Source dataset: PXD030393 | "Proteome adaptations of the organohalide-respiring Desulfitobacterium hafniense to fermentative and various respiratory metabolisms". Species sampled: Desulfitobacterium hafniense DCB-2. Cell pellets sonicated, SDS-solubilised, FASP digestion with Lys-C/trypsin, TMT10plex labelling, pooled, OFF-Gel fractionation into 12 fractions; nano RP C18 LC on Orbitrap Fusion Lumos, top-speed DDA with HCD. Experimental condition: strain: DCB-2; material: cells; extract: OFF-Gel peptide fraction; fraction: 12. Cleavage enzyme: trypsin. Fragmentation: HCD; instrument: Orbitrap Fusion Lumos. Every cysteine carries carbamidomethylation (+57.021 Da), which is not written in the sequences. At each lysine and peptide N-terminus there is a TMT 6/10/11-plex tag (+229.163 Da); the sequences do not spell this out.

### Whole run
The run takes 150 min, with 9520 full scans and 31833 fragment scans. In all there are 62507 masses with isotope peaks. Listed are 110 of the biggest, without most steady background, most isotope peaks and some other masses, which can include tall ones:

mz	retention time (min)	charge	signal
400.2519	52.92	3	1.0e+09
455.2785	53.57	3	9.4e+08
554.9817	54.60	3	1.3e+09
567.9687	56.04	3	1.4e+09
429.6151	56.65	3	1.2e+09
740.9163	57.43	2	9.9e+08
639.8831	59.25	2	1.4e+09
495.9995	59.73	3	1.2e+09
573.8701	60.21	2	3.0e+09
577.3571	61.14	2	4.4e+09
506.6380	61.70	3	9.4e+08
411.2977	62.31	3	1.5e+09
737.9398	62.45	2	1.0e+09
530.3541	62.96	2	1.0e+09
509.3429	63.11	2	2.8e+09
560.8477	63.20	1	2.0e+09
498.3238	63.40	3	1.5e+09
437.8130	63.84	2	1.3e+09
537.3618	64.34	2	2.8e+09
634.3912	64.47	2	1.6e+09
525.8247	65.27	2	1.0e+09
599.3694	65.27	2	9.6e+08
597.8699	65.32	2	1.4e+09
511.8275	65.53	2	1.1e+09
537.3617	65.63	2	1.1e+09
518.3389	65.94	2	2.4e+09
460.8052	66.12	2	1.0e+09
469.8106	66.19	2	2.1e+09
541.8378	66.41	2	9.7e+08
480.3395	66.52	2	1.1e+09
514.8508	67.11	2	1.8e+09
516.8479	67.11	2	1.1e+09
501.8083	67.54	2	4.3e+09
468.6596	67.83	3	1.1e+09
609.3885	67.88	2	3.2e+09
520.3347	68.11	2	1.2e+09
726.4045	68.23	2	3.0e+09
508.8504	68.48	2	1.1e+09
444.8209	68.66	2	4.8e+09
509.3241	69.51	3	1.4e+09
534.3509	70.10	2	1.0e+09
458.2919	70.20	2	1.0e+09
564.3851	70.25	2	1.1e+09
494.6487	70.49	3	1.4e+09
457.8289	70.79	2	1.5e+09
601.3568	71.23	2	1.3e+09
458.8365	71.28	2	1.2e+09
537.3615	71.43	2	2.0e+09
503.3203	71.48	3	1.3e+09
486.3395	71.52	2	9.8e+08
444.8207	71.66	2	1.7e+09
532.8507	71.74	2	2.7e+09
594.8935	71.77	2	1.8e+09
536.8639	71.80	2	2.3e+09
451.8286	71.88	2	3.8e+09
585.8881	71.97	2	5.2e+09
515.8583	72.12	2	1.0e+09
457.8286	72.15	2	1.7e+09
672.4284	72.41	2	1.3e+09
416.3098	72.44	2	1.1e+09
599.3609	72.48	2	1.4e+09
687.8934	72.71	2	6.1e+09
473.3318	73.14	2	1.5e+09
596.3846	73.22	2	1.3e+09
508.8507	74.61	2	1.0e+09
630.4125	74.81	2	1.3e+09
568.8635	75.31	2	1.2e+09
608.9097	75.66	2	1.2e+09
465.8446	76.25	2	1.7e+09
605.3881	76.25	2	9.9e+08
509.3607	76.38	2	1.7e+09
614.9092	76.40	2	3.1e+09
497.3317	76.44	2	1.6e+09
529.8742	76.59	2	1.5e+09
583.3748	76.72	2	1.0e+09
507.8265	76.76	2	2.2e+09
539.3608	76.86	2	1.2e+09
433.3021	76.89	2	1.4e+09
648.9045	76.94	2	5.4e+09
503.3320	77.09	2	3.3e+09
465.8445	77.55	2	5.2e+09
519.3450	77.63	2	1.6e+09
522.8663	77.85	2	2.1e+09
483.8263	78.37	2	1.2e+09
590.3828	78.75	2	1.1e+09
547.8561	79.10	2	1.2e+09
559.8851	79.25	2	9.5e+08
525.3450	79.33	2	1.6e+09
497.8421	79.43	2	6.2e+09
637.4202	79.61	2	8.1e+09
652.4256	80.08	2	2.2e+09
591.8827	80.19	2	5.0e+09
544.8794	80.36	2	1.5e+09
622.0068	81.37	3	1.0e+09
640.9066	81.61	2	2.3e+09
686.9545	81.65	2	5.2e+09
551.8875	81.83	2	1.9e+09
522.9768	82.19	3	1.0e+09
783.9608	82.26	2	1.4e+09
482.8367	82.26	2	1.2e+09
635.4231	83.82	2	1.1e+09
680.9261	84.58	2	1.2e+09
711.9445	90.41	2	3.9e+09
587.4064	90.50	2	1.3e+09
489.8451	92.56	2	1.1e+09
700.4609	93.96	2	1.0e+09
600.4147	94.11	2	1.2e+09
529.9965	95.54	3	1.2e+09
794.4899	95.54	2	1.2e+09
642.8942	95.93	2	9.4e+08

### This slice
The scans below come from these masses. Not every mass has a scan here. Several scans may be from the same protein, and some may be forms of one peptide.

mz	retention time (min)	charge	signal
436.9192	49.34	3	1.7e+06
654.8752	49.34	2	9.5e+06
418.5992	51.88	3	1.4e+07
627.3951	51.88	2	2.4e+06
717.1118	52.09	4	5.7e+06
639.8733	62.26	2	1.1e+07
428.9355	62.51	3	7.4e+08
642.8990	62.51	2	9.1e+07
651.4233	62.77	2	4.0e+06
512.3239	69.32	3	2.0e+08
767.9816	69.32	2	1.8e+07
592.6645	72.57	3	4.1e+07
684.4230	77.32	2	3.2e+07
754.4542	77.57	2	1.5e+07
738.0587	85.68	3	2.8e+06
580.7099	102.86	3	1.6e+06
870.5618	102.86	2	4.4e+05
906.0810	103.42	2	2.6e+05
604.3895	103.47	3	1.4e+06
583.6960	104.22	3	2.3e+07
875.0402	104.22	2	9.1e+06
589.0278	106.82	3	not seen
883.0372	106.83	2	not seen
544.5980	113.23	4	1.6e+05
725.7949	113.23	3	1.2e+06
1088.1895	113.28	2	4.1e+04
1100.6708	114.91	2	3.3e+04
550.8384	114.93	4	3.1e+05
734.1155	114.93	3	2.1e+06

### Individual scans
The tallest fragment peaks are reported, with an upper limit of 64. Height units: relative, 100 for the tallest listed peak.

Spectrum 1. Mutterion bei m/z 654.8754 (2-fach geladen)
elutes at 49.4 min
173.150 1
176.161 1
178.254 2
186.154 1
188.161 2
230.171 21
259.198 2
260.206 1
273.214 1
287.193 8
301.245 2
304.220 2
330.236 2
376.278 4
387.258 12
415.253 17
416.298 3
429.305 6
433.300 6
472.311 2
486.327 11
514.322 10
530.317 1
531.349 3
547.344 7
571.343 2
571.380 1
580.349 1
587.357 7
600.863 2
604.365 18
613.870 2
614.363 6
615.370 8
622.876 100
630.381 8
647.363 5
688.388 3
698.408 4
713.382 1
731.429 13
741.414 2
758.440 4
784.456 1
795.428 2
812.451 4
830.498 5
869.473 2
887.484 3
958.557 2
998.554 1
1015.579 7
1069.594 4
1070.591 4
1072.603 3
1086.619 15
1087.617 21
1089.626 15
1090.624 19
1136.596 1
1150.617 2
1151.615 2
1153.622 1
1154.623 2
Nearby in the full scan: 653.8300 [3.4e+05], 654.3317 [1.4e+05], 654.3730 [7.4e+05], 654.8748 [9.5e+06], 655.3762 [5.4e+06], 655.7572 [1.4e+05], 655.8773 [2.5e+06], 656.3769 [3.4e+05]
Assigned peaks: 230.171 cleaved tag; 259.198 a1+; 287.193 b1+; 376.278 y1+; 387.258 a2+; 415.253 b2+; 433.300 y2+; 486.327 a3+; 514.322 b3+; 530.317 y3-NH3+; 547.344 y3+; 615.370 b4+; 622.876 prec-CH4SO++; 630.381 y4-CH4SO+; 698.408 b5-CH4SO+; 731.429 y5-CH4SO+; 795.428 y5+; 812.451 b6-CH4SO+; 830.498 y6-CH4SO+; 869.473 b7-CH4SO+; 958.557 y7-CH4SO+
What it could be:
1. GQVTM[Oxidation]NGK | 99%
Source protein: Cell division ATP-binding protein FtsE (ftsE, B8FYY5)

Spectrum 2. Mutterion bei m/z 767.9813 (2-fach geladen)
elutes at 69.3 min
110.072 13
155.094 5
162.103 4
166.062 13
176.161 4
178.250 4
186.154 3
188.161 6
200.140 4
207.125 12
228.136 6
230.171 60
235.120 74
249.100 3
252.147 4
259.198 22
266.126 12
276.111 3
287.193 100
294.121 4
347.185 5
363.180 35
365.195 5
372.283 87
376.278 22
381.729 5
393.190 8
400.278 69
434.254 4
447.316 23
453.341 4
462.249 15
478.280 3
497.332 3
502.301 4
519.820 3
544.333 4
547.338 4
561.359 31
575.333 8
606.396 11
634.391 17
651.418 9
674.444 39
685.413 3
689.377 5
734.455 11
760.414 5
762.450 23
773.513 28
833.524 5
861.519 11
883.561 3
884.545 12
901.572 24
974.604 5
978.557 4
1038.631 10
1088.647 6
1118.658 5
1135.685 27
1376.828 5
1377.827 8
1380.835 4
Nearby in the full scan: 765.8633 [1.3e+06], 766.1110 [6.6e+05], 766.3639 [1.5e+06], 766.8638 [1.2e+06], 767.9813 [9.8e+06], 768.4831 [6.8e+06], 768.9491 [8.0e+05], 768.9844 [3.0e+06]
Assigned peaks: 110.072 imm H; 200.140 int(QV-CO); 207.125 int(PH-CO); 228.136 int(QV); 230.171 cleaved tag; 235.120 int(PH); 259.198 a1+; 266.126 int(HQ); 287.193 b1+; 363.180 int(PHQ); 365.195 int(HQV); 372.283 a2+; 376.278 y1+; 381.729 b5++; 400.278 b2+; 447.316 y2+; 462.249 int(PHQV); 478.280 int(HQVL); 497.332 b3+; 519.820 y7++; 544.333 y3-NH3+; 561.359 y3+; 575.333 int(PHQVL); 606.396 a4+; 634.391 b4+; 674.444 y4+; 689.377 int(PHQVLN); 734.455 a5+; 762.450 b5+; 773.513 y5+; 833.524 a6+; 861.519 b6+; 884.545 y6-NH3+; 901.572 y6+; 974.604 b7+; 1038.631 y7+; 1088.647 b8+; 1118.658 y8-NH3+; 1135.685 y8+
What it could be:
1. GIPHQVLNAK | 99%
Source protein: Protein translocase subunit SecA (secA, Q24MT3)

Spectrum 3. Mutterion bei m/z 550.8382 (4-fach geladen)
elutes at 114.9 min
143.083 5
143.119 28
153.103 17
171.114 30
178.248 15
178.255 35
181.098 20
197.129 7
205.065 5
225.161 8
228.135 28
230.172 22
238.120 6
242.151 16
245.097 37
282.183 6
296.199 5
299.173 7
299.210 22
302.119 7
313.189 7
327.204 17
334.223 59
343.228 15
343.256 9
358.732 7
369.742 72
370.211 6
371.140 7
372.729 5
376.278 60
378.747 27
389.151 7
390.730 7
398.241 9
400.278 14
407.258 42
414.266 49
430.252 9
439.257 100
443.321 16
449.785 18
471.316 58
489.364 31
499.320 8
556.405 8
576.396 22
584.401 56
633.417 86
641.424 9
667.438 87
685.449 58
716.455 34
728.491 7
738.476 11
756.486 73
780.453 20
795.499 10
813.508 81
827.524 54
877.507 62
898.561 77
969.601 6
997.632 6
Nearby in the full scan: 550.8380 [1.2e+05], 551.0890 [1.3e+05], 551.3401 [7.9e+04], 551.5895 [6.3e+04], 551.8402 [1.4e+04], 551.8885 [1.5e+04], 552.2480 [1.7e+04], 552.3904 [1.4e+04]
Assigned peaks: 143.083 int(AA); 143.119 int(AV-CO); 171.114 int(AV); 197.129 int(VP); 205.065 int(M[Oxidation]G); 228.135 int(AVG); 230.172 cleaved tag; 242.151 int(GAL); 245.097 int(PM[Oxidation]); 302.119 int(PM[Oxidation]G); 313.189 int(AAAV); 327.204 int(VAVG); 343.256 b1+; 358.732 y5-CH4SO++; 376.278 y1+; 389.151 int(PM[Oxidation]GS); 390.730 y5++; 400.278 b2+; 407.258 y6-CH4SO++; 430.252 y6-H2O++; 439.257 y6++; 443.321 a3+; 471.316 b3+; 489.364 y2+; 556.405 a4+; 576.396 y3+; 584.401 b4+; 633.417 y4+; 667.438 b5-H2O+; 685.449 b5+; 716.455 y5-CH4SO+; 728.491 a6+; 738.476 b6-H2O+; 756.486 b6+; 780.453 y5+; 813.508 y6-CH4SO+; 827.524 b7+; 877.507 y6+; 898.561 b8+; 969.601 y8-CH4SO+; 997.632 b9+
What it could be:
1. IGALTAAAVAVGVPM[Oxidation]GSLK | 99%
Source protein: 4Fe-4S ferredoxin iron-sulfur binding domain protein (Dhaf_3360, B8G2M8)

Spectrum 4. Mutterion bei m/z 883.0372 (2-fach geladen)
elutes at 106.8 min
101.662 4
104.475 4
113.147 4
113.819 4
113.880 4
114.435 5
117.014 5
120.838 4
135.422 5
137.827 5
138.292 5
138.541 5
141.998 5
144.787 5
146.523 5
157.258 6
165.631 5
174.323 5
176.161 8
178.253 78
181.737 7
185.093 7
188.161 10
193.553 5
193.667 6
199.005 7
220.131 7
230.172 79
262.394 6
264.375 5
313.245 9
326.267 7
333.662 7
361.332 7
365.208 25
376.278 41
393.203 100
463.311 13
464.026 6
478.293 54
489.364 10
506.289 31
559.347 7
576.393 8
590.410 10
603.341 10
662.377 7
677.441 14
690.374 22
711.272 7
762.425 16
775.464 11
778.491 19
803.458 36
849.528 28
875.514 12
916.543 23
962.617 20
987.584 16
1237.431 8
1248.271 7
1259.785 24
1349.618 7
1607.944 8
Assigned peaks: 185.093 int(PS); 230.172 cleaved tag; 365.208 a1+; 376.278 y1+; 393.203 b1+; 478.293 a2+; 489.364 y2+; 506.289 b2+; 590.410 y3+; 603.341 b3+; 662.377 a4+; 677.441 y4+; 690.374 b4+; 775.464 a5+; 778.491 y5+; 803.458 b5+; 849.528 y6+; 916.543 b6+; 962.617 y7+; 987.584 b7+; 1259.785 y10+
What it could be:
1. M[Dioxidation]IPSLLATSTLK | 90%
Source protein: 3-isopropylmalate dehydrogenase (leuB, Q24XT2)

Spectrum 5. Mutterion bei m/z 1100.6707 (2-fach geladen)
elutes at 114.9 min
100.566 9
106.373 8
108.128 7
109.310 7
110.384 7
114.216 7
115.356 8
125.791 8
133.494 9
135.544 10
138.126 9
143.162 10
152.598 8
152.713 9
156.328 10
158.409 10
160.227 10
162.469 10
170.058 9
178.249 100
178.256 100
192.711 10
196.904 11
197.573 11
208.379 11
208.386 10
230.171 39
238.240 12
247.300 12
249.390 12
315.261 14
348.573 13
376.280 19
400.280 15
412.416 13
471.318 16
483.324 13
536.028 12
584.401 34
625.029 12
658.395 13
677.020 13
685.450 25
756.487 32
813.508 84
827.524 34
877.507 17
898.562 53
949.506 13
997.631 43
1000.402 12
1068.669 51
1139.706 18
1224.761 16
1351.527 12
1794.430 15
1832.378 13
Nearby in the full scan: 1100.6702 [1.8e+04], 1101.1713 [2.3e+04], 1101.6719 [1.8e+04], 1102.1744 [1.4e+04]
Same neutral mass as scan 3, at another charge and at about the same time. Shared peaks include scan 3's b4+, b5+, b6+, b7+, b8+, b9+, y1+ and y6+.
Assigned peaks: 230.171 cleaved tag; 315.261 a1+; 376.280 y1+; 400.280 b2+; 471.318 b3+; 584.401 b4+; 685.450 b5+; 756.487 b6+; 813.508 y6-CH4SO+; 827.524 b7+; 877.507 y6+; 898.562 b8+; 997.631 b9+; 1068.669 b10+; 1139.706 y10-CH4SO+; 1224.761 b12+
What it could be:
1. IGALTAAAVAVGVPM[Oxidation]GSLK | 99%
Source protein: 4Fe-4S ferredoxin iron-sulfur binding domain protein (Dhaf_3360, B8G2M8)

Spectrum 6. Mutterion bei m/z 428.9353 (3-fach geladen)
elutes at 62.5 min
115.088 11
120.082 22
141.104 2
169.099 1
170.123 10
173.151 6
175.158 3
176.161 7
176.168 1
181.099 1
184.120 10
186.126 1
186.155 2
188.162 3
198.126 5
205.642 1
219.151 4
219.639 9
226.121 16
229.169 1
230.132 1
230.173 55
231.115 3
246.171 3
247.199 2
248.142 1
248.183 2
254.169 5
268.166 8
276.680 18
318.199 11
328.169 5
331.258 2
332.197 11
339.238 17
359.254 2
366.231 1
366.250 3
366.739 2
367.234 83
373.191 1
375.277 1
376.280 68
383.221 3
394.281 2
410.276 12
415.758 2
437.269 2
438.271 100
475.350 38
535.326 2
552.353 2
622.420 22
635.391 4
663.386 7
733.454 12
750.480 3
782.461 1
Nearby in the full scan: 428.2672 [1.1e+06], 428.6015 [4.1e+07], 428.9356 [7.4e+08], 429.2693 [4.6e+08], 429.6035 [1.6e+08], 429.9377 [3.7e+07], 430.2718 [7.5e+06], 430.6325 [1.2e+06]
Assigned peaks: 120.082 imm F; 141.104 int(AP-CO); 169.099 int(AP); 184.120 b1++; 198.126 int(PQ-CO); 219.639 b2++; 226.121 int(PQ); 230.173 cleaved tag; 268.166 b3++; 332.197 b4++; 339.238 a1+; 359.254 y1-NH3+; 367.234 b1+; 373.191 int(PQF); 376.280 y1+; 410.276 a2+; 415.758 y5-NH3++; 438.271 b2+; 475.350 y2+; 535.326 b3+; 622.420 y3+; 635.391 a4+; 663.386 b4+; 733.454 y4-NH3+; 750.480 y4+
What it could be:
1. HAPQFVK | 98%
Source protein: 4Fe-4S ferredoxin iron-sulfur binding domain protein (Dhaf_3360, B8G2M8)

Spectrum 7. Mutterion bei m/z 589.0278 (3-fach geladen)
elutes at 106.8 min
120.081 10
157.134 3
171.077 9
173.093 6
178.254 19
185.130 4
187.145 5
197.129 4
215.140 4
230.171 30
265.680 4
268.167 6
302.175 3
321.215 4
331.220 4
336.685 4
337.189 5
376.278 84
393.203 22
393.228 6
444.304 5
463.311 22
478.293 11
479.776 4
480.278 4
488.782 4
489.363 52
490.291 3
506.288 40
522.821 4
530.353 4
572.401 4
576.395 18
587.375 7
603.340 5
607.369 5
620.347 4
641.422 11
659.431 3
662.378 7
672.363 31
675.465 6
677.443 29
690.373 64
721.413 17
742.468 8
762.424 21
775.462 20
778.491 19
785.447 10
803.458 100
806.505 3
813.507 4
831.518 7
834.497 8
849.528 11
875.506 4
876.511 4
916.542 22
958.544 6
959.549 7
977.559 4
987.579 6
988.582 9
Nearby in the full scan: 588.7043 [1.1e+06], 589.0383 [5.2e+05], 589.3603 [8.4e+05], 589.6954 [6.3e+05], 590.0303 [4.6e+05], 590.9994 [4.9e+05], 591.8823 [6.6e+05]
The same neutral mass as scan 4, in a different charge state and at about the same time. Shared peaks include that scan's b5+, b6+, b7+, y1+, y2+, y4+, y5+ and y6+.
Assigned peaks: 157.134 int(LA-CO); 173.093 int(AT); 185.130 int(LA); 187.145 int(TL-CO); 197.129 int(TL-H2O); 215.140 int(TL); 230.171 cleaved tag; 302.175 int(STL); 376.278 y1+; 393.203 b1+; 478.293 a2+; 489.363 y2+; 506.288 b2+; 572.401 y3-H2O+; 603.340 b3+; 659.431 y4-H2O+; 662.378 a4+; 672.363 b4-H2O+; 677.443 y4+; 690.373 b4+; 775.462 a5+; 778.491 y5+; 785.447 b5-H2O+; 803.458 b5+; 831.518 y6-H2O+; 849.528 y6+; 916.542 b6+; 987.579 b7+
What it could be:
1. M[Dioxidation]IPSLLATSTLK | 90%
Source protein: 3-isopropylmalate dehydrogenase (leuB, Q24XT2)

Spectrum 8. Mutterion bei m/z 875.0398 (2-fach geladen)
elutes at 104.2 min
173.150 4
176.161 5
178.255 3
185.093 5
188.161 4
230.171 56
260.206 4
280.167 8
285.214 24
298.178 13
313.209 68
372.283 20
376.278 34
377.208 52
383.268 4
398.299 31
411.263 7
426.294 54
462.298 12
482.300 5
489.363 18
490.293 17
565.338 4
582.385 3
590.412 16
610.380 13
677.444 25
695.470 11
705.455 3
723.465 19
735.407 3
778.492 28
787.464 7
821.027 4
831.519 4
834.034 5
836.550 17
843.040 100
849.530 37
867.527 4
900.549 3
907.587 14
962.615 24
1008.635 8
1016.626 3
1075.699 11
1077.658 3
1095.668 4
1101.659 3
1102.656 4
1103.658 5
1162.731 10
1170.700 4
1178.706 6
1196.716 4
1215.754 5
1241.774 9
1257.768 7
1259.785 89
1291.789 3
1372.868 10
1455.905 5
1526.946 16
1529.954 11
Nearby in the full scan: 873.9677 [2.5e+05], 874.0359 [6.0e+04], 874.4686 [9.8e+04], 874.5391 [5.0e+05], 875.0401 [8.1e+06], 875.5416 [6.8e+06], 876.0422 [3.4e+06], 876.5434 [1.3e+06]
Compared with scan 4, the neutral mass is about 15.99 Da lighter. The peaks in common include scan 4's y1+, y2+, y3+, y4+, y5+, y6+, y7+ and y10+. Moved by the same mass: that scan's b1+ to 377.208, b2+ to 490.293, b5+ to 787.464, b6+ to 900.549.
Assigned peaks: 185.093 int(PS); 230.171 cleaved tag; 280.167 int(IPS-H2O); 298.178 int(IPS); 376.278 y1+; 377.208 b1+; 411.263 int(IPSL); 426.294 b2-CH4SO+; 462.298 a2+; 482.300 int(PSLLA); 489.363 y2+; 490.293 b2+; 590.412 y3+; 610.380 b4-CH4SO+; 677.444 y4+; 723.465 b5-CH4SO+; 778.492 y5+; 787.464 b5+; 831.519 y6-H2O+; 836.550 b6-CH4SO+; 843.040 prec-CH4SO++; 849.530 y6+; 900.549 b6+; 907.587 b7-CH4SO+; 962.615 y7+; 1008.635 b8-CH4SO+; 1075.699 y8+; 1095.668 b9-CH4SO+; 1162.731 y9+; 1196.716 b10-CH4SO+; 1241.774 y10-H2O+; 1259.785 y10+; 1372.868 y11+
What it could be:
1. M[Oxidation]IPSLLATSTLK | 99%
Source protein: 3-isopropylmalate dehydrogenase (leuB, Q24XT2)

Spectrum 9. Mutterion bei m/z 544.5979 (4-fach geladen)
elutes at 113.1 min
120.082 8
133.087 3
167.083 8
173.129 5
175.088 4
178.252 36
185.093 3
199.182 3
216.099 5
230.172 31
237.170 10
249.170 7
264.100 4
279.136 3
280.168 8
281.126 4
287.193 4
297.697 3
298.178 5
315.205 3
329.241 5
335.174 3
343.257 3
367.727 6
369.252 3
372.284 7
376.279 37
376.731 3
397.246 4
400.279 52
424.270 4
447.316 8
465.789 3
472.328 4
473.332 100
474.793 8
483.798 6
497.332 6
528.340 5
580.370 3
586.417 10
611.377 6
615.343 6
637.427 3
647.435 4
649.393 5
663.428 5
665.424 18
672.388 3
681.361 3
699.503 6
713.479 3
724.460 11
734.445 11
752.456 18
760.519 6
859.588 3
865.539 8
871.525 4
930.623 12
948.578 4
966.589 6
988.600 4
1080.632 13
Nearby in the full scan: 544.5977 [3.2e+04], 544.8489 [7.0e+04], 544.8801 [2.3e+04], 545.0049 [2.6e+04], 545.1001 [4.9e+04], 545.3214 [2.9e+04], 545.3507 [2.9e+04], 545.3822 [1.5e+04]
Assigned peaks: 167.083 int(PS-H2O); 185.093 int(PS); 216.099 int(TN); 230.172 cleaved tag; 237.170 y2++; 280.168 int(PSL-H2O); 287.193 b1+; 298.178 int(PSL); 372.284 a2+; 376.279 y1+; 397.246 int(PSLV); 400.279 b2+; 473.332 y2+; 497.332 b3+; 586.417 y3+; 637.427 a5+; 665.424 b5+; 699.503 y4+; 724.460 a6+; 734.445 b6-H2O+; 752.456 b6+; 865.539 b7+; 948.578 b8-H2O+; 966.589 b8+; 1080.632 b9+
What it could be:
1. GLPPASITNPSLVIIPK | 99%
Source protein: 4Fe-4S ferredoxin iron-sulfur binding domain protein (Dhaf_3360, B8G2M8)

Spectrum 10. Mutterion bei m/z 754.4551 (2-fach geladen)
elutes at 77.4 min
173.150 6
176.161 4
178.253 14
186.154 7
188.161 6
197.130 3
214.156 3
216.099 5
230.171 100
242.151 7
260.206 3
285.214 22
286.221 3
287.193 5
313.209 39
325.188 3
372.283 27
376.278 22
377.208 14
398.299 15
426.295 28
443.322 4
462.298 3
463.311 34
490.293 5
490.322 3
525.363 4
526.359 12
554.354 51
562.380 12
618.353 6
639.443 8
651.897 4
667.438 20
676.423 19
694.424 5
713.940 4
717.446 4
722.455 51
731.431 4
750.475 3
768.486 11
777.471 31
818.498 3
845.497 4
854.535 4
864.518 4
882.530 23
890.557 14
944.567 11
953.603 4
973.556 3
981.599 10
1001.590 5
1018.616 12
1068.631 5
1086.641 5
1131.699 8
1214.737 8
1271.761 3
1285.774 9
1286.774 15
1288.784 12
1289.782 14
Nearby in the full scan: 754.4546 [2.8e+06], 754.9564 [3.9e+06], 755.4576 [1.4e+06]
Assigned peaks: 230.171 cleaved tag; 376.278 y1+; 377.208 b1+; 426.295 b2-CH4SO+; 462.298 a2+; 463.311 y2+; 490.293 b2+; 554.354 b3-CH4SO+; 562.380 y3+; 618.353 b3+; 667.438 b4-CH4SO+; 676.423 y4+; 722.455 prec-CH4SO++; 731.431 b4+; 768.486 b5-CH4SO+; 777.471 y5+; 882.530 b6-CH4SO+; 890.557 y6+; 981.599 b7-CH4SO+; 1001.590 y7-NH3+; 1018.616 y7+; 1068.631 b8-CH4SO+; 1131.699 y8+
What it could be:
1. M[Oxidation]IQITNVSK | 99%
Source protein: Cell division ATP-binding protein FtsE (ftsE, B8FYY5)

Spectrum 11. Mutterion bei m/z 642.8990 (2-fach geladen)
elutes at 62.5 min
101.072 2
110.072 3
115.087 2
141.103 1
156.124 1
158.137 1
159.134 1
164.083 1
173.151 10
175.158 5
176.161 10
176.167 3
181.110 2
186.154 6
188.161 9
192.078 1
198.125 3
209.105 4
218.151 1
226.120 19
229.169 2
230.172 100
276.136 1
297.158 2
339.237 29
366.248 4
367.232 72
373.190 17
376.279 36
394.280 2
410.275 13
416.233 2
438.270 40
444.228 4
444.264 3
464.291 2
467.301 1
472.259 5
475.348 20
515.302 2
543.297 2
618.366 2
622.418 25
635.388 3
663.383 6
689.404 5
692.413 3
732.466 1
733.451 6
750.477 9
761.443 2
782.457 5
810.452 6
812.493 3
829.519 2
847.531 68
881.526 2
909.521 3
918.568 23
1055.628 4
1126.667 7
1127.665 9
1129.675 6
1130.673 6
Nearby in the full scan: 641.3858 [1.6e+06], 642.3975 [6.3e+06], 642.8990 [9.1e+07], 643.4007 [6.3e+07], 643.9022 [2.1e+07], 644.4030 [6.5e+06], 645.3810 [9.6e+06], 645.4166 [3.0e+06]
Same neutral mass as scan 6, in a different charge state and at about the same time. Recurring here: that scan's b1+, b2+, b4+, y1+, y2+, y3+ and y4+.
Assigned peaks: 101.072 imm Q; 110.072 imm H; 198.125 int(PQ-CO); 226.120 int(PQ); 230.172 cleaved tag; 276.136 int(QF); 297.158 int(APQ); 339.237 a1+; 367.232 b1+; 373.190 int(PQF); 376.279 y1+; 410.275 a2+; 438.270 b2+; 444.228 int(APQF); 472.259 int(PQFV); 475.348 y2+; 622.418 y3+; 635.388 a4+; 663.383 b4+; 732.466 y4-H2O+; 733.451 y4-NH3+; 750.477 y4+; 782.457 a5+; 810.452 b5+; 847.531 y5+; 881.526 a6+; 909.521 b6+; 918.568 y6+
What it could be:
1. HAPQFVK | 99%
Source protein: 4Fe-4S ferredoxin iron-sulfur binding domain protein (Dhaf_3360, B8G2M8)

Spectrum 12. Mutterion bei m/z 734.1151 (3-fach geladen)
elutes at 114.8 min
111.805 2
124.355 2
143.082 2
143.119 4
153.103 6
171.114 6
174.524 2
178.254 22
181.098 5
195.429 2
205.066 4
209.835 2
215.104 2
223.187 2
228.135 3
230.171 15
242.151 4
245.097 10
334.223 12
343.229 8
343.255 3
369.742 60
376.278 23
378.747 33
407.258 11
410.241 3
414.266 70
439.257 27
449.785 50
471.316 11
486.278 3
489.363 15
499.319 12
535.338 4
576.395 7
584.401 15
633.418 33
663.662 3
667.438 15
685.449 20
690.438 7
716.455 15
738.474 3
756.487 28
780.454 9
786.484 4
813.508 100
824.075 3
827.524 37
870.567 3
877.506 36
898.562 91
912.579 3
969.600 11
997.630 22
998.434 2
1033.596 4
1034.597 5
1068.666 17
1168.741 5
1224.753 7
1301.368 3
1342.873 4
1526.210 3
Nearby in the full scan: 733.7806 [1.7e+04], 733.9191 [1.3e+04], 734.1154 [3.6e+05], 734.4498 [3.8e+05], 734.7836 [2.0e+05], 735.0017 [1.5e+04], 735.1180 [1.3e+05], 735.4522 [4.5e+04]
Same neutral mass as scan 3, in a different charge state and at about the same time. Recurring here: that scan's b9+, y1+, y2+, y3+, y4+, y5+, y6+ and y6++.
Assigned peaks: 143.082 int(AA); 143.119 int(AV-CO); 171.114 int(AV); 205.066 int(M[Oxidation]G); 228.135 int(AVG); 230.171 cleaved tag; 242.151 int(GAL); 245.097 int(PM[Oxidation]); 343.255 b1+; 376.278 y1+; 407.258 y6-CH4SO++; 439.257 y6++; 471.316 b3+; 489.363 y2+; 576.395 y3+; 584.401 b4+; 633.418 y4+; 667.438 b5-H2O+; 685.449 b5+; 716.455 y5-CH4SO+; 738.474 b6-H2O+; 756.487 b6+; 780.454 y5+; 813.508 y6-CH4SO+; 827.524 b7+; 870.567 a8+; 877.506 y6+; 898.562 b8+; 912.579 y7-CH4SO+; 969.600 y8-CH4SO+; 997.630 b9+; 1033.596 y8+; 1068.666 b10+; 1224.753 b12+
What it could be:
1. IGALTAAAVAVGVPM[Oxidation]GSLK | 99%
Source protein: 4Fe-4S ferredoxin iron-sulfur binding domain protein (Dhaf_3360, B8G2M8)

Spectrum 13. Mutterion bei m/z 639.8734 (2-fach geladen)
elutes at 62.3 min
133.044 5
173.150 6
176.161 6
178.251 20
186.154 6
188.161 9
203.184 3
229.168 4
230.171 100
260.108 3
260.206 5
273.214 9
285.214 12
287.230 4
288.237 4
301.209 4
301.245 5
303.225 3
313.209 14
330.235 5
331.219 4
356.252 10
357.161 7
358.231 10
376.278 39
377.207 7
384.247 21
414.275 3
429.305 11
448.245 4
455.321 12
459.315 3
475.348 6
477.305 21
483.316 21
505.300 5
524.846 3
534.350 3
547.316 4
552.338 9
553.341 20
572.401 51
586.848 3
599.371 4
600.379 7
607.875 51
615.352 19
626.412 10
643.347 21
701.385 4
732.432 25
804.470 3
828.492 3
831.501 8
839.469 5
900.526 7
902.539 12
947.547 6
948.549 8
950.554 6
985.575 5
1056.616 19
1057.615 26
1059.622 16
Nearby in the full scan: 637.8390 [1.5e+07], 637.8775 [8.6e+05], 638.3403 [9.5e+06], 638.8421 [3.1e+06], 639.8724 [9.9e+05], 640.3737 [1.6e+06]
Assigned peaks: 133.044 imm C(cam); 230.171 cleaved tag; 357.161 int(VCP); 376.278 y1+; 377.207 b1+; 384.247 b2-CH4SO+; 448.245 b2+; 475.348 y2+; 483.316 b3-CH4SO+; 547.316 b3+; 572.401 y3+; 607.875 prec-CH4SO++; 643.347 b4-CH4SO+; 732.432 y4+; 831.501 y5+; 839.469 b6-CH4SO+; 902.539 y6+
What it could be:
1. M[Oxidation]AVCPVK | 99%
Source protein: 4Fe-4S ferredoxin iron-sulfur binding domain protein (Dhaf_3360, B8G2M8)

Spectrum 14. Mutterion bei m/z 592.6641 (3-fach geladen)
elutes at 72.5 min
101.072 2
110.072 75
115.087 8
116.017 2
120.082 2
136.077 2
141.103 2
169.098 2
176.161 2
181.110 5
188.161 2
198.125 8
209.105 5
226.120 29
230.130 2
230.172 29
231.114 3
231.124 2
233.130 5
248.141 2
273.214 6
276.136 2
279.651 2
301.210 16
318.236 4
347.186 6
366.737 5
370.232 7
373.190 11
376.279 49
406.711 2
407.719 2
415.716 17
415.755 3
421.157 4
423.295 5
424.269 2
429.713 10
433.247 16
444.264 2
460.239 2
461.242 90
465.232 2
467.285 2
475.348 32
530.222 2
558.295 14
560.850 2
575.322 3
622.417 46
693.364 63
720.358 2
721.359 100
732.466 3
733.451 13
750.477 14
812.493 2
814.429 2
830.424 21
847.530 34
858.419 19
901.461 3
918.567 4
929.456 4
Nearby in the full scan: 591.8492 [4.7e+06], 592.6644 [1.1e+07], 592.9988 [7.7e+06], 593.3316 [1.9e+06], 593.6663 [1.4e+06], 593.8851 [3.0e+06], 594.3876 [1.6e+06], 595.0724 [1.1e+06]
Relative to scan 6, this peptide measures about 491.19 Da heavier. Recurring here: that scan's y1+, y2+, y3+ and y4+. Moved by the same mass, divided by the ion's charge: scan 6's b1+ to 858.419 (b5+ here), b1++ to 429.713 (b5++ here), b2+ to 929.456 (b6+ here), b2++ to 465.232 (b6++ here).
Assigned peaks: 101.072 imm Q; 110.072 imm H; 120.082 imm F; 136.077 imm Y; 141.103 int(AP-CO); 169.098 int(AP); 181.110 int(HA-CO); 198.125 int(PQ-CO); 209.105 int(HA); 226.120 int(PQ); 230.172 cleaved tag; 248.141 int(QF-CO); 273.214 a1+; 276.136 int(QF); 301.210 b1+; 373.190 int(PQF); 376.279 y1+; 415.755 y5-NH3++; 421.157 int(CPY); 424.269 y5++; 429.713 b5++; 433.247 a2+; 461.242 b2+; 465.232 b6++; 475.348 y2+; 558.295 b3+; 622.417 y3+; 693.364 a4+; 721.359 b4+; 732.466 y4-H2O+; 733.451 y4-NH3+; 750.477 y4+; 830.424 a5+; 847.530 y5+; 858.419 b5+; 901.461 a6+; 918.567 y6+; 929.456 b6+
What it could be:
1. ACPYHAPQFVK | 99%
Source protein: 4Fe-4S ferredoxin iron-sulfur binding domain protein (Dhaf_3360, B8G2M8)

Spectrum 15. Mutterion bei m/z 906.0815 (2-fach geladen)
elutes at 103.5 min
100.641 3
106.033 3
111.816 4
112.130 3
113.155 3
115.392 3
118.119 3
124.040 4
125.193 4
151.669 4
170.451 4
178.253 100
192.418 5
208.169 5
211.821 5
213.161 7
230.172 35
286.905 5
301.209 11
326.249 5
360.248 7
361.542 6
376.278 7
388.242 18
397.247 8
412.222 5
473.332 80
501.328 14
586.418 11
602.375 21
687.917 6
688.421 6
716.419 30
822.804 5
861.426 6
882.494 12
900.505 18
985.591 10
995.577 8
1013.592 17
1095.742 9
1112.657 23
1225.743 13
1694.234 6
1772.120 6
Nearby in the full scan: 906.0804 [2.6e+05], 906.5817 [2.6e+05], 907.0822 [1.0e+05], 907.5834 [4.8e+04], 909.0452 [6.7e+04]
Against scan 9, this peptide measures about 364.21 Da lighter. Recurring here: that scan's y1+, y2+ and y3+. Moved by the same mass: that scan's b5+ to 301.209 (b1+ here), b6+ to 388.242 (b2+ here), b7+ to 501.328 (b3+ here), b8+ to 602.375 (b4+ here), b9+ to 716.419 (b5+ here).
Assigned peaks: 213.161 int(LV); 230.172 cleaved tag; 301.209 b1+; 360.248 a2+; 376.278 y1+; 388.242 b2+; 397.247 int(PSLV); 412.222 int(NPSL); 473.332 y2+; 501.328 b3+; 586.418 y3+; 602.375 b4+; 688.421 a5+; 716.419 b5+; 882.494 b7-H2O+; 900.505 b7+; 985.591 a8+; 995.577 b8-H2O+; 1013.592 b8+; 1095.742 y8+; 1112.657 b9+; 1225.743 b10+
What it could be:
1. ASITNPSLVIIPK | 99%
Source protein: 4Fe-4S ferredoxin iron-sulfur binding domain protein (Dhaf_3360, B8G2M8)

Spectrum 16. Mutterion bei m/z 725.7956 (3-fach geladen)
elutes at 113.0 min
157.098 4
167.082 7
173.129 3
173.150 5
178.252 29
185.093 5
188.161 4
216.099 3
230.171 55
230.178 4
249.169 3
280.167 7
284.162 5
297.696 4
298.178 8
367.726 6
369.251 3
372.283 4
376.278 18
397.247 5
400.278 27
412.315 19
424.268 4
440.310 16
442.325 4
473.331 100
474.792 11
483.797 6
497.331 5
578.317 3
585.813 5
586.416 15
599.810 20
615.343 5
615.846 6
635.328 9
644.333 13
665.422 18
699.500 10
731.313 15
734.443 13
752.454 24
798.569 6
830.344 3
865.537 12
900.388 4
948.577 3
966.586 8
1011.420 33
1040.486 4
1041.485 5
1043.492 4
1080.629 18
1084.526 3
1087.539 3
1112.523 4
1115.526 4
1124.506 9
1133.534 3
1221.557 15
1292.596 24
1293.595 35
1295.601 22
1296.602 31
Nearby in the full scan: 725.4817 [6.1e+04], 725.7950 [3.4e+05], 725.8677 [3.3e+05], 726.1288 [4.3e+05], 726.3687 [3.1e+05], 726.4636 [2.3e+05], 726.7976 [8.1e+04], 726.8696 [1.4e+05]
The same neutral mass as scan 9, in a different charge state and at about the same time. Recurring here: scan 9's b6+, b7+, b8+, b9+, y1+, y2+, y3+ and y4+.
Assigned peaks: 230.171 cleaved tag; 280.167 int(PSL-H2O); 298.178 int(PSL); 372.283 a2+; 376.278 y1+; 397.247 int(PSLV); 400.278 b2+; 473.331 y2+; 497.331 b3+; 586.416 y3+; 665.422 b5+; 699.500 y4+; 734.443 b6-H2O+; 752.454 b6+; 798.569 y5+; 865.537 b7+; 948.577 b8-H2O+; 966.586 b8+; 1080.629 b9+
What it could be:
1. GLPPASITNPSLVIIPK | 99%
Source protein: 4Fe-4S ferredoxin iron-sulfur binding domain protein (Dhaf_3360, B8G2M8)

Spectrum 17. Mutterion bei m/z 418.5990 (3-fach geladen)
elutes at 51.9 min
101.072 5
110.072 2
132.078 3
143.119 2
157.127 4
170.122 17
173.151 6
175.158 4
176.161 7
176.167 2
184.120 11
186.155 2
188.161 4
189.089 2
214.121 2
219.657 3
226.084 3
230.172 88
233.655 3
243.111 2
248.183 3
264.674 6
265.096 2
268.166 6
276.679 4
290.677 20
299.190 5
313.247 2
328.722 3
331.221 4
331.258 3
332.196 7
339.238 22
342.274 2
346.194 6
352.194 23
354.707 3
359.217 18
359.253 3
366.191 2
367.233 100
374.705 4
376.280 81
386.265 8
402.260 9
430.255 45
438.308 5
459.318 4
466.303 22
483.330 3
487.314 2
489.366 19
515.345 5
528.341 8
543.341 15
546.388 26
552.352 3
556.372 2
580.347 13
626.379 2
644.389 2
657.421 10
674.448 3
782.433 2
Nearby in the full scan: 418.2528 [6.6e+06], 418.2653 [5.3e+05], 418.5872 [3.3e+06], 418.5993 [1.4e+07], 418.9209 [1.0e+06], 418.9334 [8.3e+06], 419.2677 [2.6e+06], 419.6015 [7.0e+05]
Assigned peaks: 101.072 imm Q; 110.072 imm H; 184.120 b1++; 214.121 int(VN); 230.172 cleaved tag; 233.655 b2++; 243.111 int(NQ); 290.677 b3++; 339.238 a1+; 346.194 b4-NH3++; 354.707 b4++; 359.253 y1-NH3+; 367.233 b1+; 374.705 b5-NH3++; 376.280 y1+; 438.308 a2+; 466.303 b2+; 489.366 y2+; 546.388 y3+; 552.352 a3+; 580.347 b3+; 657.421 y4-NH3+; 674.448 y4+
What it could be:
1. HVNQGLK | 98%
Source protein: Protein translocase subunit SecA (secA, Q24MT3)

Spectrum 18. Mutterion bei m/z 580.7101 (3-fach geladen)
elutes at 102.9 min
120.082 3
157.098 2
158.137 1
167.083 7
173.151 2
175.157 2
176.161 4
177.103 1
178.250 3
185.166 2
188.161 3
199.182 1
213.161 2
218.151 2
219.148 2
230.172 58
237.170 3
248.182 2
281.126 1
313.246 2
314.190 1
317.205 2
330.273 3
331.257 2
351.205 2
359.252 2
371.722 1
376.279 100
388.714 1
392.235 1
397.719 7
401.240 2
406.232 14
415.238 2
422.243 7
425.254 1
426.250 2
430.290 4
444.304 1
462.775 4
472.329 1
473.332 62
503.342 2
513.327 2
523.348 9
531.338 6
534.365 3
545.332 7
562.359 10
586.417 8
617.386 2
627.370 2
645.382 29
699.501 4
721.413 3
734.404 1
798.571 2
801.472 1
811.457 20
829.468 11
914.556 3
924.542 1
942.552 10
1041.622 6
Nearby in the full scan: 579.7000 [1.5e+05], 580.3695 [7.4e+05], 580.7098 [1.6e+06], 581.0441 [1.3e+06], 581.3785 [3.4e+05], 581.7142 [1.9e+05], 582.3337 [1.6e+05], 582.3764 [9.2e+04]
Relative to scan 15, the neutral mass is about 71.04 Da lighter. Recurring here: scan 15's y1+, y2+ and y3+. Moved by the same mass: scan 15's b2+ to 317.205 (b1+ here), b3+ to 430.290 (b2+ here), b4+ to 531.338 (b3+ here), b5+ to 645.382 (b4+ here), b7+ to 829.468 (b6+ here).
Assigned peaks: 185.166 int(LV-CO); 213.161 int(LV); 230.172 cleaved tag; 237.170 y2++; 317.205 b1+; 359.252 y1-NH3+; 376.279 y1+; 430.290 b2+; 473.332 y2+; 503.342 a3+; 513.327 b3-H2O+; 531.338 b3+; 586.417 y3+; 617.386 a4+; 627.370 b4-H2O+; 645.382 b4+; 699.501 y4+; 798.571 y5+; 801.472 a6+; 811.457 b6-H2O+; 829.468 b6+; 914.556 a7+; 924.542 b7-H2O+; 942.552 b7+; 1041.622 b8+
What it could be:
1. SITNPSLVIIPK | 99%
Source protein: 4Fe-4S ferredoxin iron-sulfur binding domain protein (Dhaf_3360, B8G2M8)

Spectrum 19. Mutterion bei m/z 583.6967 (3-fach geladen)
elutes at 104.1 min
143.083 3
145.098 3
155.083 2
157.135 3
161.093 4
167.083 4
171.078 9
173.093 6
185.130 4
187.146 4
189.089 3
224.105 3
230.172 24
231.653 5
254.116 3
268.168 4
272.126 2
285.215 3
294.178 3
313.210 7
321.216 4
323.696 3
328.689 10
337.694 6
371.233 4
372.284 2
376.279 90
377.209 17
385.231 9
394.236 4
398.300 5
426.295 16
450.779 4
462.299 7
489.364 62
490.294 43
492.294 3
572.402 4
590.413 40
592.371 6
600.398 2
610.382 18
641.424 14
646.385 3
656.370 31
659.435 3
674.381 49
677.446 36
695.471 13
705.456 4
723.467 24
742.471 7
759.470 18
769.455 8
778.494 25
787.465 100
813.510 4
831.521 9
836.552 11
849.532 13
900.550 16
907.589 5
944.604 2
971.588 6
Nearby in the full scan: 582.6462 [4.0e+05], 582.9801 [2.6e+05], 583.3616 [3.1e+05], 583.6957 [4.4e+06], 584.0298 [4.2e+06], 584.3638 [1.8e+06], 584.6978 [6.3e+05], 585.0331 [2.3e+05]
Same neutral mass as scan 8, in a different charge state and at about the same time. The peaks in common include scan 8's b5+, b6+, y1+, y2+, y3+, y4+, y5+ and y6+.
Assigned peaks: 145.098 int(AT-CO); 155.083 int(AT-H2O); 157.135 int(LA-CO); 161.093 int(TS-CO); 171.078 int(TS-H2O); 173.093 int(AT); 185.130 int(LA); 189.089 int(TS); 230.172 cleaved tag; 376.279 y1+; 377.209 b1+; 426.295 b2-CH4SO+; 462.299 a2+; 489.364 y2+; 490.294 b2+; 572.402 y3-H2O+; 590.413 y3+; 610.382 b4-CH4SO+; 646.385 a4+; 656.370 b4-H2O+; 659.435 y4-H2O+; 674.381 b4+; 677.446 y4+; 723.467 b5-CH4SO+; 759.470 a5+; 769.455 b5-H2O+; 778.494 y5+; 787.465 b5+; 831.521 y6-H2O+; 836.552 b6-CH4SO+; 849.532 y6+; 900.550 b6+; 907.589 b7-CH4SO+; 944.604 y7-H2O+; 971.588 b7+
What it could be:
1. M[Oxidation]IPSLLATSTLK | 99%
Source protein: 3-isopropylmalate dehydrogenase (leuB, Q24XT2)

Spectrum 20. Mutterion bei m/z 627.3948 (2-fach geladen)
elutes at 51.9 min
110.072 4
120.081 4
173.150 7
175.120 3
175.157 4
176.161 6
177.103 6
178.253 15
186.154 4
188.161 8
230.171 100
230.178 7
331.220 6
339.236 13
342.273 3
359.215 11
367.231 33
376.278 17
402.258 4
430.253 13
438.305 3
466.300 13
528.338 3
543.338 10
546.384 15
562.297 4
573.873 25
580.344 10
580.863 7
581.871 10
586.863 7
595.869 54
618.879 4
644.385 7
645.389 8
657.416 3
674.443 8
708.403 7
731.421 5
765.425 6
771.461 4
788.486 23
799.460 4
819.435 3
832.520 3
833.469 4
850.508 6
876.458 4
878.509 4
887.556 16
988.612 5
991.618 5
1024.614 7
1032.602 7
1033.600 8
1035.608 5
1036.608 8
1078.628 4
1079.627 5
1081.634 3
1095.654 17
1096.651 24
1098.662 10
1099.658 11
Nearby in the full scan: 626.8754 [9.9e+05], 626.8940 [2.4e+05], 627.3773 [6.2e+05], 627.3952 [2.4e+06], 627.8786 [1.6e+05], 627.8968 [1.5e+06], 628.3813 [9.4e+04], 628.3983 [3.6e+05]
Same neutral mass as scan 17, at another charge and at about the same time. Shared peaks include scan 17's b1+, b2+, b3+, y1+, y3+ and y4+.
Assigned peaks: 110.072 imm H; 230.171 cleaved tag; 339.236 a1+; 367.231 b1+; 376.278 y1+; 438.305 a2+; 466.300 b2+; 546.384 y3+; 580.344 b3+; 618.879 prec-NH3++; 657.416 y4-NH3+; 674.443 y4+; 708.403 b4+; 765.425 b5+; 771.461 y5-NH3+; 788.486 y5+; 878.509 b6+; 887.556 y6+
What it could be:
1. HVNQGLK | 99%
Source protein: Protein translocase subunit SecA (secA, Q24MT3)

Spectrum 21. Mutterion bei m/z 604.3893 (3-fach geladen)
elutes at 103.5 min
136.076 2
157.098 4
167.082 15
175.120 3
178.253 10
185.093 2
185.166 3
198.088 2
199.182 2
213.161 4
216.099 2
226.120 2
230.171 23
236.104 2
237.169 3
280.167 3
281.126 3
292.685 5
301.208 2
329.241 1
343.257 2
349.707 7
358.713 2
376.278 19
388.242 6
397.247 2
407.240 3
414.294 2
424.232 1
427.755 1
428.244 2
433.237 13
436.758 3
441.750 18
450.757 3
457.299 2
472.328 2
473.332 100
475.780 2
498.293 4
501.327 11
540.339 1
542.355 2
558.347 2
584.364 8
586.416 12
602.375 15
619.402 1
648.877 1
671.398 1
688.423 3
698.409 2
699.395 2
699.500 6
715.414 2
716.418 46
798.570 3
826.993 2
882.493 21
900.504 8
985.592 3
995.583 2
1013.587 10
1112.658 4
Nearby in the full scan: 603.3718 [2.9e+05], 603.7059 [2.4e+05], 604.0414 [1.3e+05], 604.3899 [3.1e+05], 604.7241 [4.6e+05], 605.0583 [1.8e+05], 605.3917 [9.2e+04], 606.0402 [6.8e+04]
Same neutral mass as scan 15, in a different charge state and at about the same time. Recurring here: that scan's b4+, b5+, b7+, b8+, b9+, y1+, y2+ and y3+.
Assigned peaks: 157.098 int(PS-CO); 167.082 int(PS-H2O); 185.093 int(PS); 185.166 int(LV-CO); 198.088 int(TN-H2O); 213.161 int(LV); 216.099 int(TN); 230.171 cleaved tag; 237.169 y2++; 301.208 b1+; 376.278 y1+; 388.242 b2+; 397.247 int(PSLV); 473.332 y2+; 501.327 b3+; 584.364 b4-H2O+; 586.416 y3+; 602.375 b4+; 688.423 a5+; 698.409 b5-H2O+; 699.395 b5-NH3+; 699.500 y4+; 716.418 b5+; 798.570 y5+; 882.493 b7-H2O+; 900.504 b7+; 985.592 a8+; 995.583 b8-H2O+; 1013.587 b8+; 1112.658 b9+
What it could be:
1. ASITNPSLVIIPK | 99%
Source protein: 4Fe-4S ferredoxin iron-sulfur binding domain protein (Dhaf_3360, B8G2M8)

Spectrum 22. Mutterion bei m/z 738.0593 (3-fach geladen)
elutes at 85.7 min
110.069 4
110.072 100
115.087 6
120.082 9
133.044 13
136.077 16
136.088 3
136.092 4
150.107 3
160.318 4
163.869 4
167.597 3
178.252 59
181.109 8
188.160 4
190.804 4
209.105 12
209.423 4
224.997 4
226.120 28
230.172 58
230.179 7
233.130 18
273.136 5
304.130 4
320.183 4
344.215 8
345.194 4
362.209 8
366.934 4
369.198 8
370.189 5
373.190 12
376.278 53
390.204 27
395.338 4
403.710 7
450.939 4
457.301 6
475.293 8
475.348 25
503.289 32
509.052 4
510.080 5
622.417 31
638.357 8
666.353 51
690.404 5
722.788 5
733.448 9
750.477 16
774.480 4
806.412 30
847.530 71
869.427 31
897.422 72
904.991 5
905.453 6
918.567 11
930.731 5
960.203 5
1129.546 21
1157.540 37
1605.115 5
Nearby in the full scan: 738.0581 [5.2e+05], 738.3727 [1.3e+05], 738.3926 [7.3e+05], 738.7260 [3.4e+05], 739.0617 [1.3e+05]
Against scan 14, this peptide measures about 436.19 Da heavier. Recurring here: scan 14's y1+, y2+, y3+, y4+, y5+ and y6+. Moved by the same mass: scan 14's b2+ to 897.422 (b5+ here), b4+ to 1157.540 (b7+ here).
Assigned peaks: 110.072 imm H; 120.082 imm F; 133.044 imm C(cam); 136.077 imm Y; 181.109 int(HA-CO); 209.105 int(HA); 226.120 int(PQ); 230.172 cleaved tag; 362.209 a1+; 373.190 int(PQF); 376.278 y1+; 390.204 b1+; 475.293 a2+; 475.348 y2+; 503.289 b2+; 622.417 y3+; 638.357 a3+; 666.353 b3+; 733.448 y4-NH3+; 750.477 y4+; 847.530 y5+; 869.427 a5+; 897.422 b5+; 918.567 y6+; 1129.546 a7+; 1157.540 b7+
What it could be:
1. CLYACPYHAPQFVK | 99%
Source protein: 4Fe-4S ferredoxin iron-sulfur binding domain protein (Dhaf_3360, B8G2M8)

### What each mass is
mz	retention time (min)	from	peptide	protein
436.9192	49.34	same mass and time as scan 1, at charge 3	GQVTM[Oxidation]NGK	ftsE
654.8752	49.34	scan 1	GQVTM[Oxidation]NGK	ftsE
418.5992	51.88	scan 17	HVNQGLK	secA
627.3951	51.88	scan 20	HVNQGLK	secA
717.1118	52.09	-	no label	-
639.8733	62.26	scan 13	M[Oxidation]AVCPVK	4Fe-4S ferredoxin iron-sulfur binding domain protein (B8G2M8)
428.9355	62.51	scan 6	HAPQFVK	4Fe-4S ferredoxin iron-sulfur binding domain protein (B8G2M8)
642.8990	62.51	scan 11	HAPQFVK	4Fe-4S ferredoxin iron-sulfur binding domain protein (B8G2M8)
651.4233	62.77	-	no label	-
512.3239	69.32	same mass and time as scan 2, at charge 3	GIPHQVLNAK	secA
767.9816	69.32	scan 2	GIPHQVLNAK	secA
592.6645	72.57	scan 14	ACPYHAPQFVK	4Fe-4S ferredoxin iron-sulfur binding domain protein (B8G2M8)
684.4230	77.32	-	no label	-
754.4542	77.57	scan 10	M[Oxidation]IQITNVSK	ftsE
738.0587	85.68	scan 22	CLYACPYHAPQFVK	4Fe-4S ferredoxin iron-sulfur binding domain protein (B8G2M8)
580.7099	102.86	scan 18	SITNPSLVIIPK	4Fe-4S ferredoxin iron-sulfur binding domain protein (B8G2M8)
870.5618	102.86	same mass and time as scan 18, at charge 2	SITNPSLVIIPK	4Fe-4S ferredoxin iron-sulfur binding domain protein (B8G2M8)
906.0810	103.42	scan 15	ASITNPSLVIIPK	4Fe-4S ferredoxin iron-sulfur binding domain protein (B8G2M8)
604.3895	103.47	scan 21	ASITNPSLVIIPK	4Fe-4S ferredoxin iron-sulfur binding domain protein (B8G2M8)
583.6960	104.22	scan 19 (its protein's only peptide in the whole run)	M[Oxidation]IPSLLATSTLK	leuB (rests on one peptide)
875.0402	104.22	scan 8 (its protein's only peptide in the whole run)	M[Oxidation]IPSLLATSTLK	leuB (rests on one peptide)
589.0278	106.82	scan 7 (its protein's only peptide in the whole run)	M[Dioxidation]IPSLLATSTLK	leuB (rests on one peptide)
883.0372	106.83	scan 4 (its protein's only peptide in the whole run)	M[Dioxidation]IPSLLATSTLK	leuB (rests on one peptide)
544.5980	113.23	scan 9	GLPPASITNPSLVIIPK	4Fe-4S ferredoxin iron-sulfur binding domain protein (B8G2M8)
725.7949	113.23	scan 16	GLPPASITNPSLVIIPK	4Fe-4S ferredoxin iron-sulfur binding domain protein (B8G2M8)
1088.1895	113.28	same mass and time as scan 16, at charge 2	GLPPASITNPSLVIIPK	4Fe-4S ferredoxin iron-sulfur binding domain protein (B8G2M8)
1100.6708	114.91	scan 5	IGALTAAAVAVGVPM[Oxidation]GSLK	4Fe-4S ferredoxin iron-sulfur binding domain protein (B8G2M8)
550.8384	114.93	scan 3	IGALTAAAVAVGVPM[Oxidation]GSLK	4Fe-4S ferredoxin iron-sulfur binding domain protein (B8G2M8)
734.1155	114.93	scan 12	IGALTAAAVAVGVPM[Oxidation]GSLK	4Fe-4S ferredoxin iron-sulfur binding domain protein (B8G2M8)

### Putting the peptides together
- Scans 1 and 10: 2 peptides of Cell division ATP-binding protein FtsE (ftsE, B8FYY5). These scans cover residues 1-9 and 57-64 of its 228 residues.
- Scans 2, 17 and 20: 2 peptides of Protein translocase subunit SecA (secA, Q24MT3). These scans cover residues 288-294 and 452-461 of its 834 residues.
- Scans 3, 5, 6, 9, 11, 12, 13, 14, 15, 16, 18, 21 and 22: 8 peptides of 4Fe-4S ferredoxin iron-sulfur binding domain protein (Dhaf_3360, B8G2M8). These scans cover residues 16-34, 110-116, 140-153 and 207-223 of its 224 residues.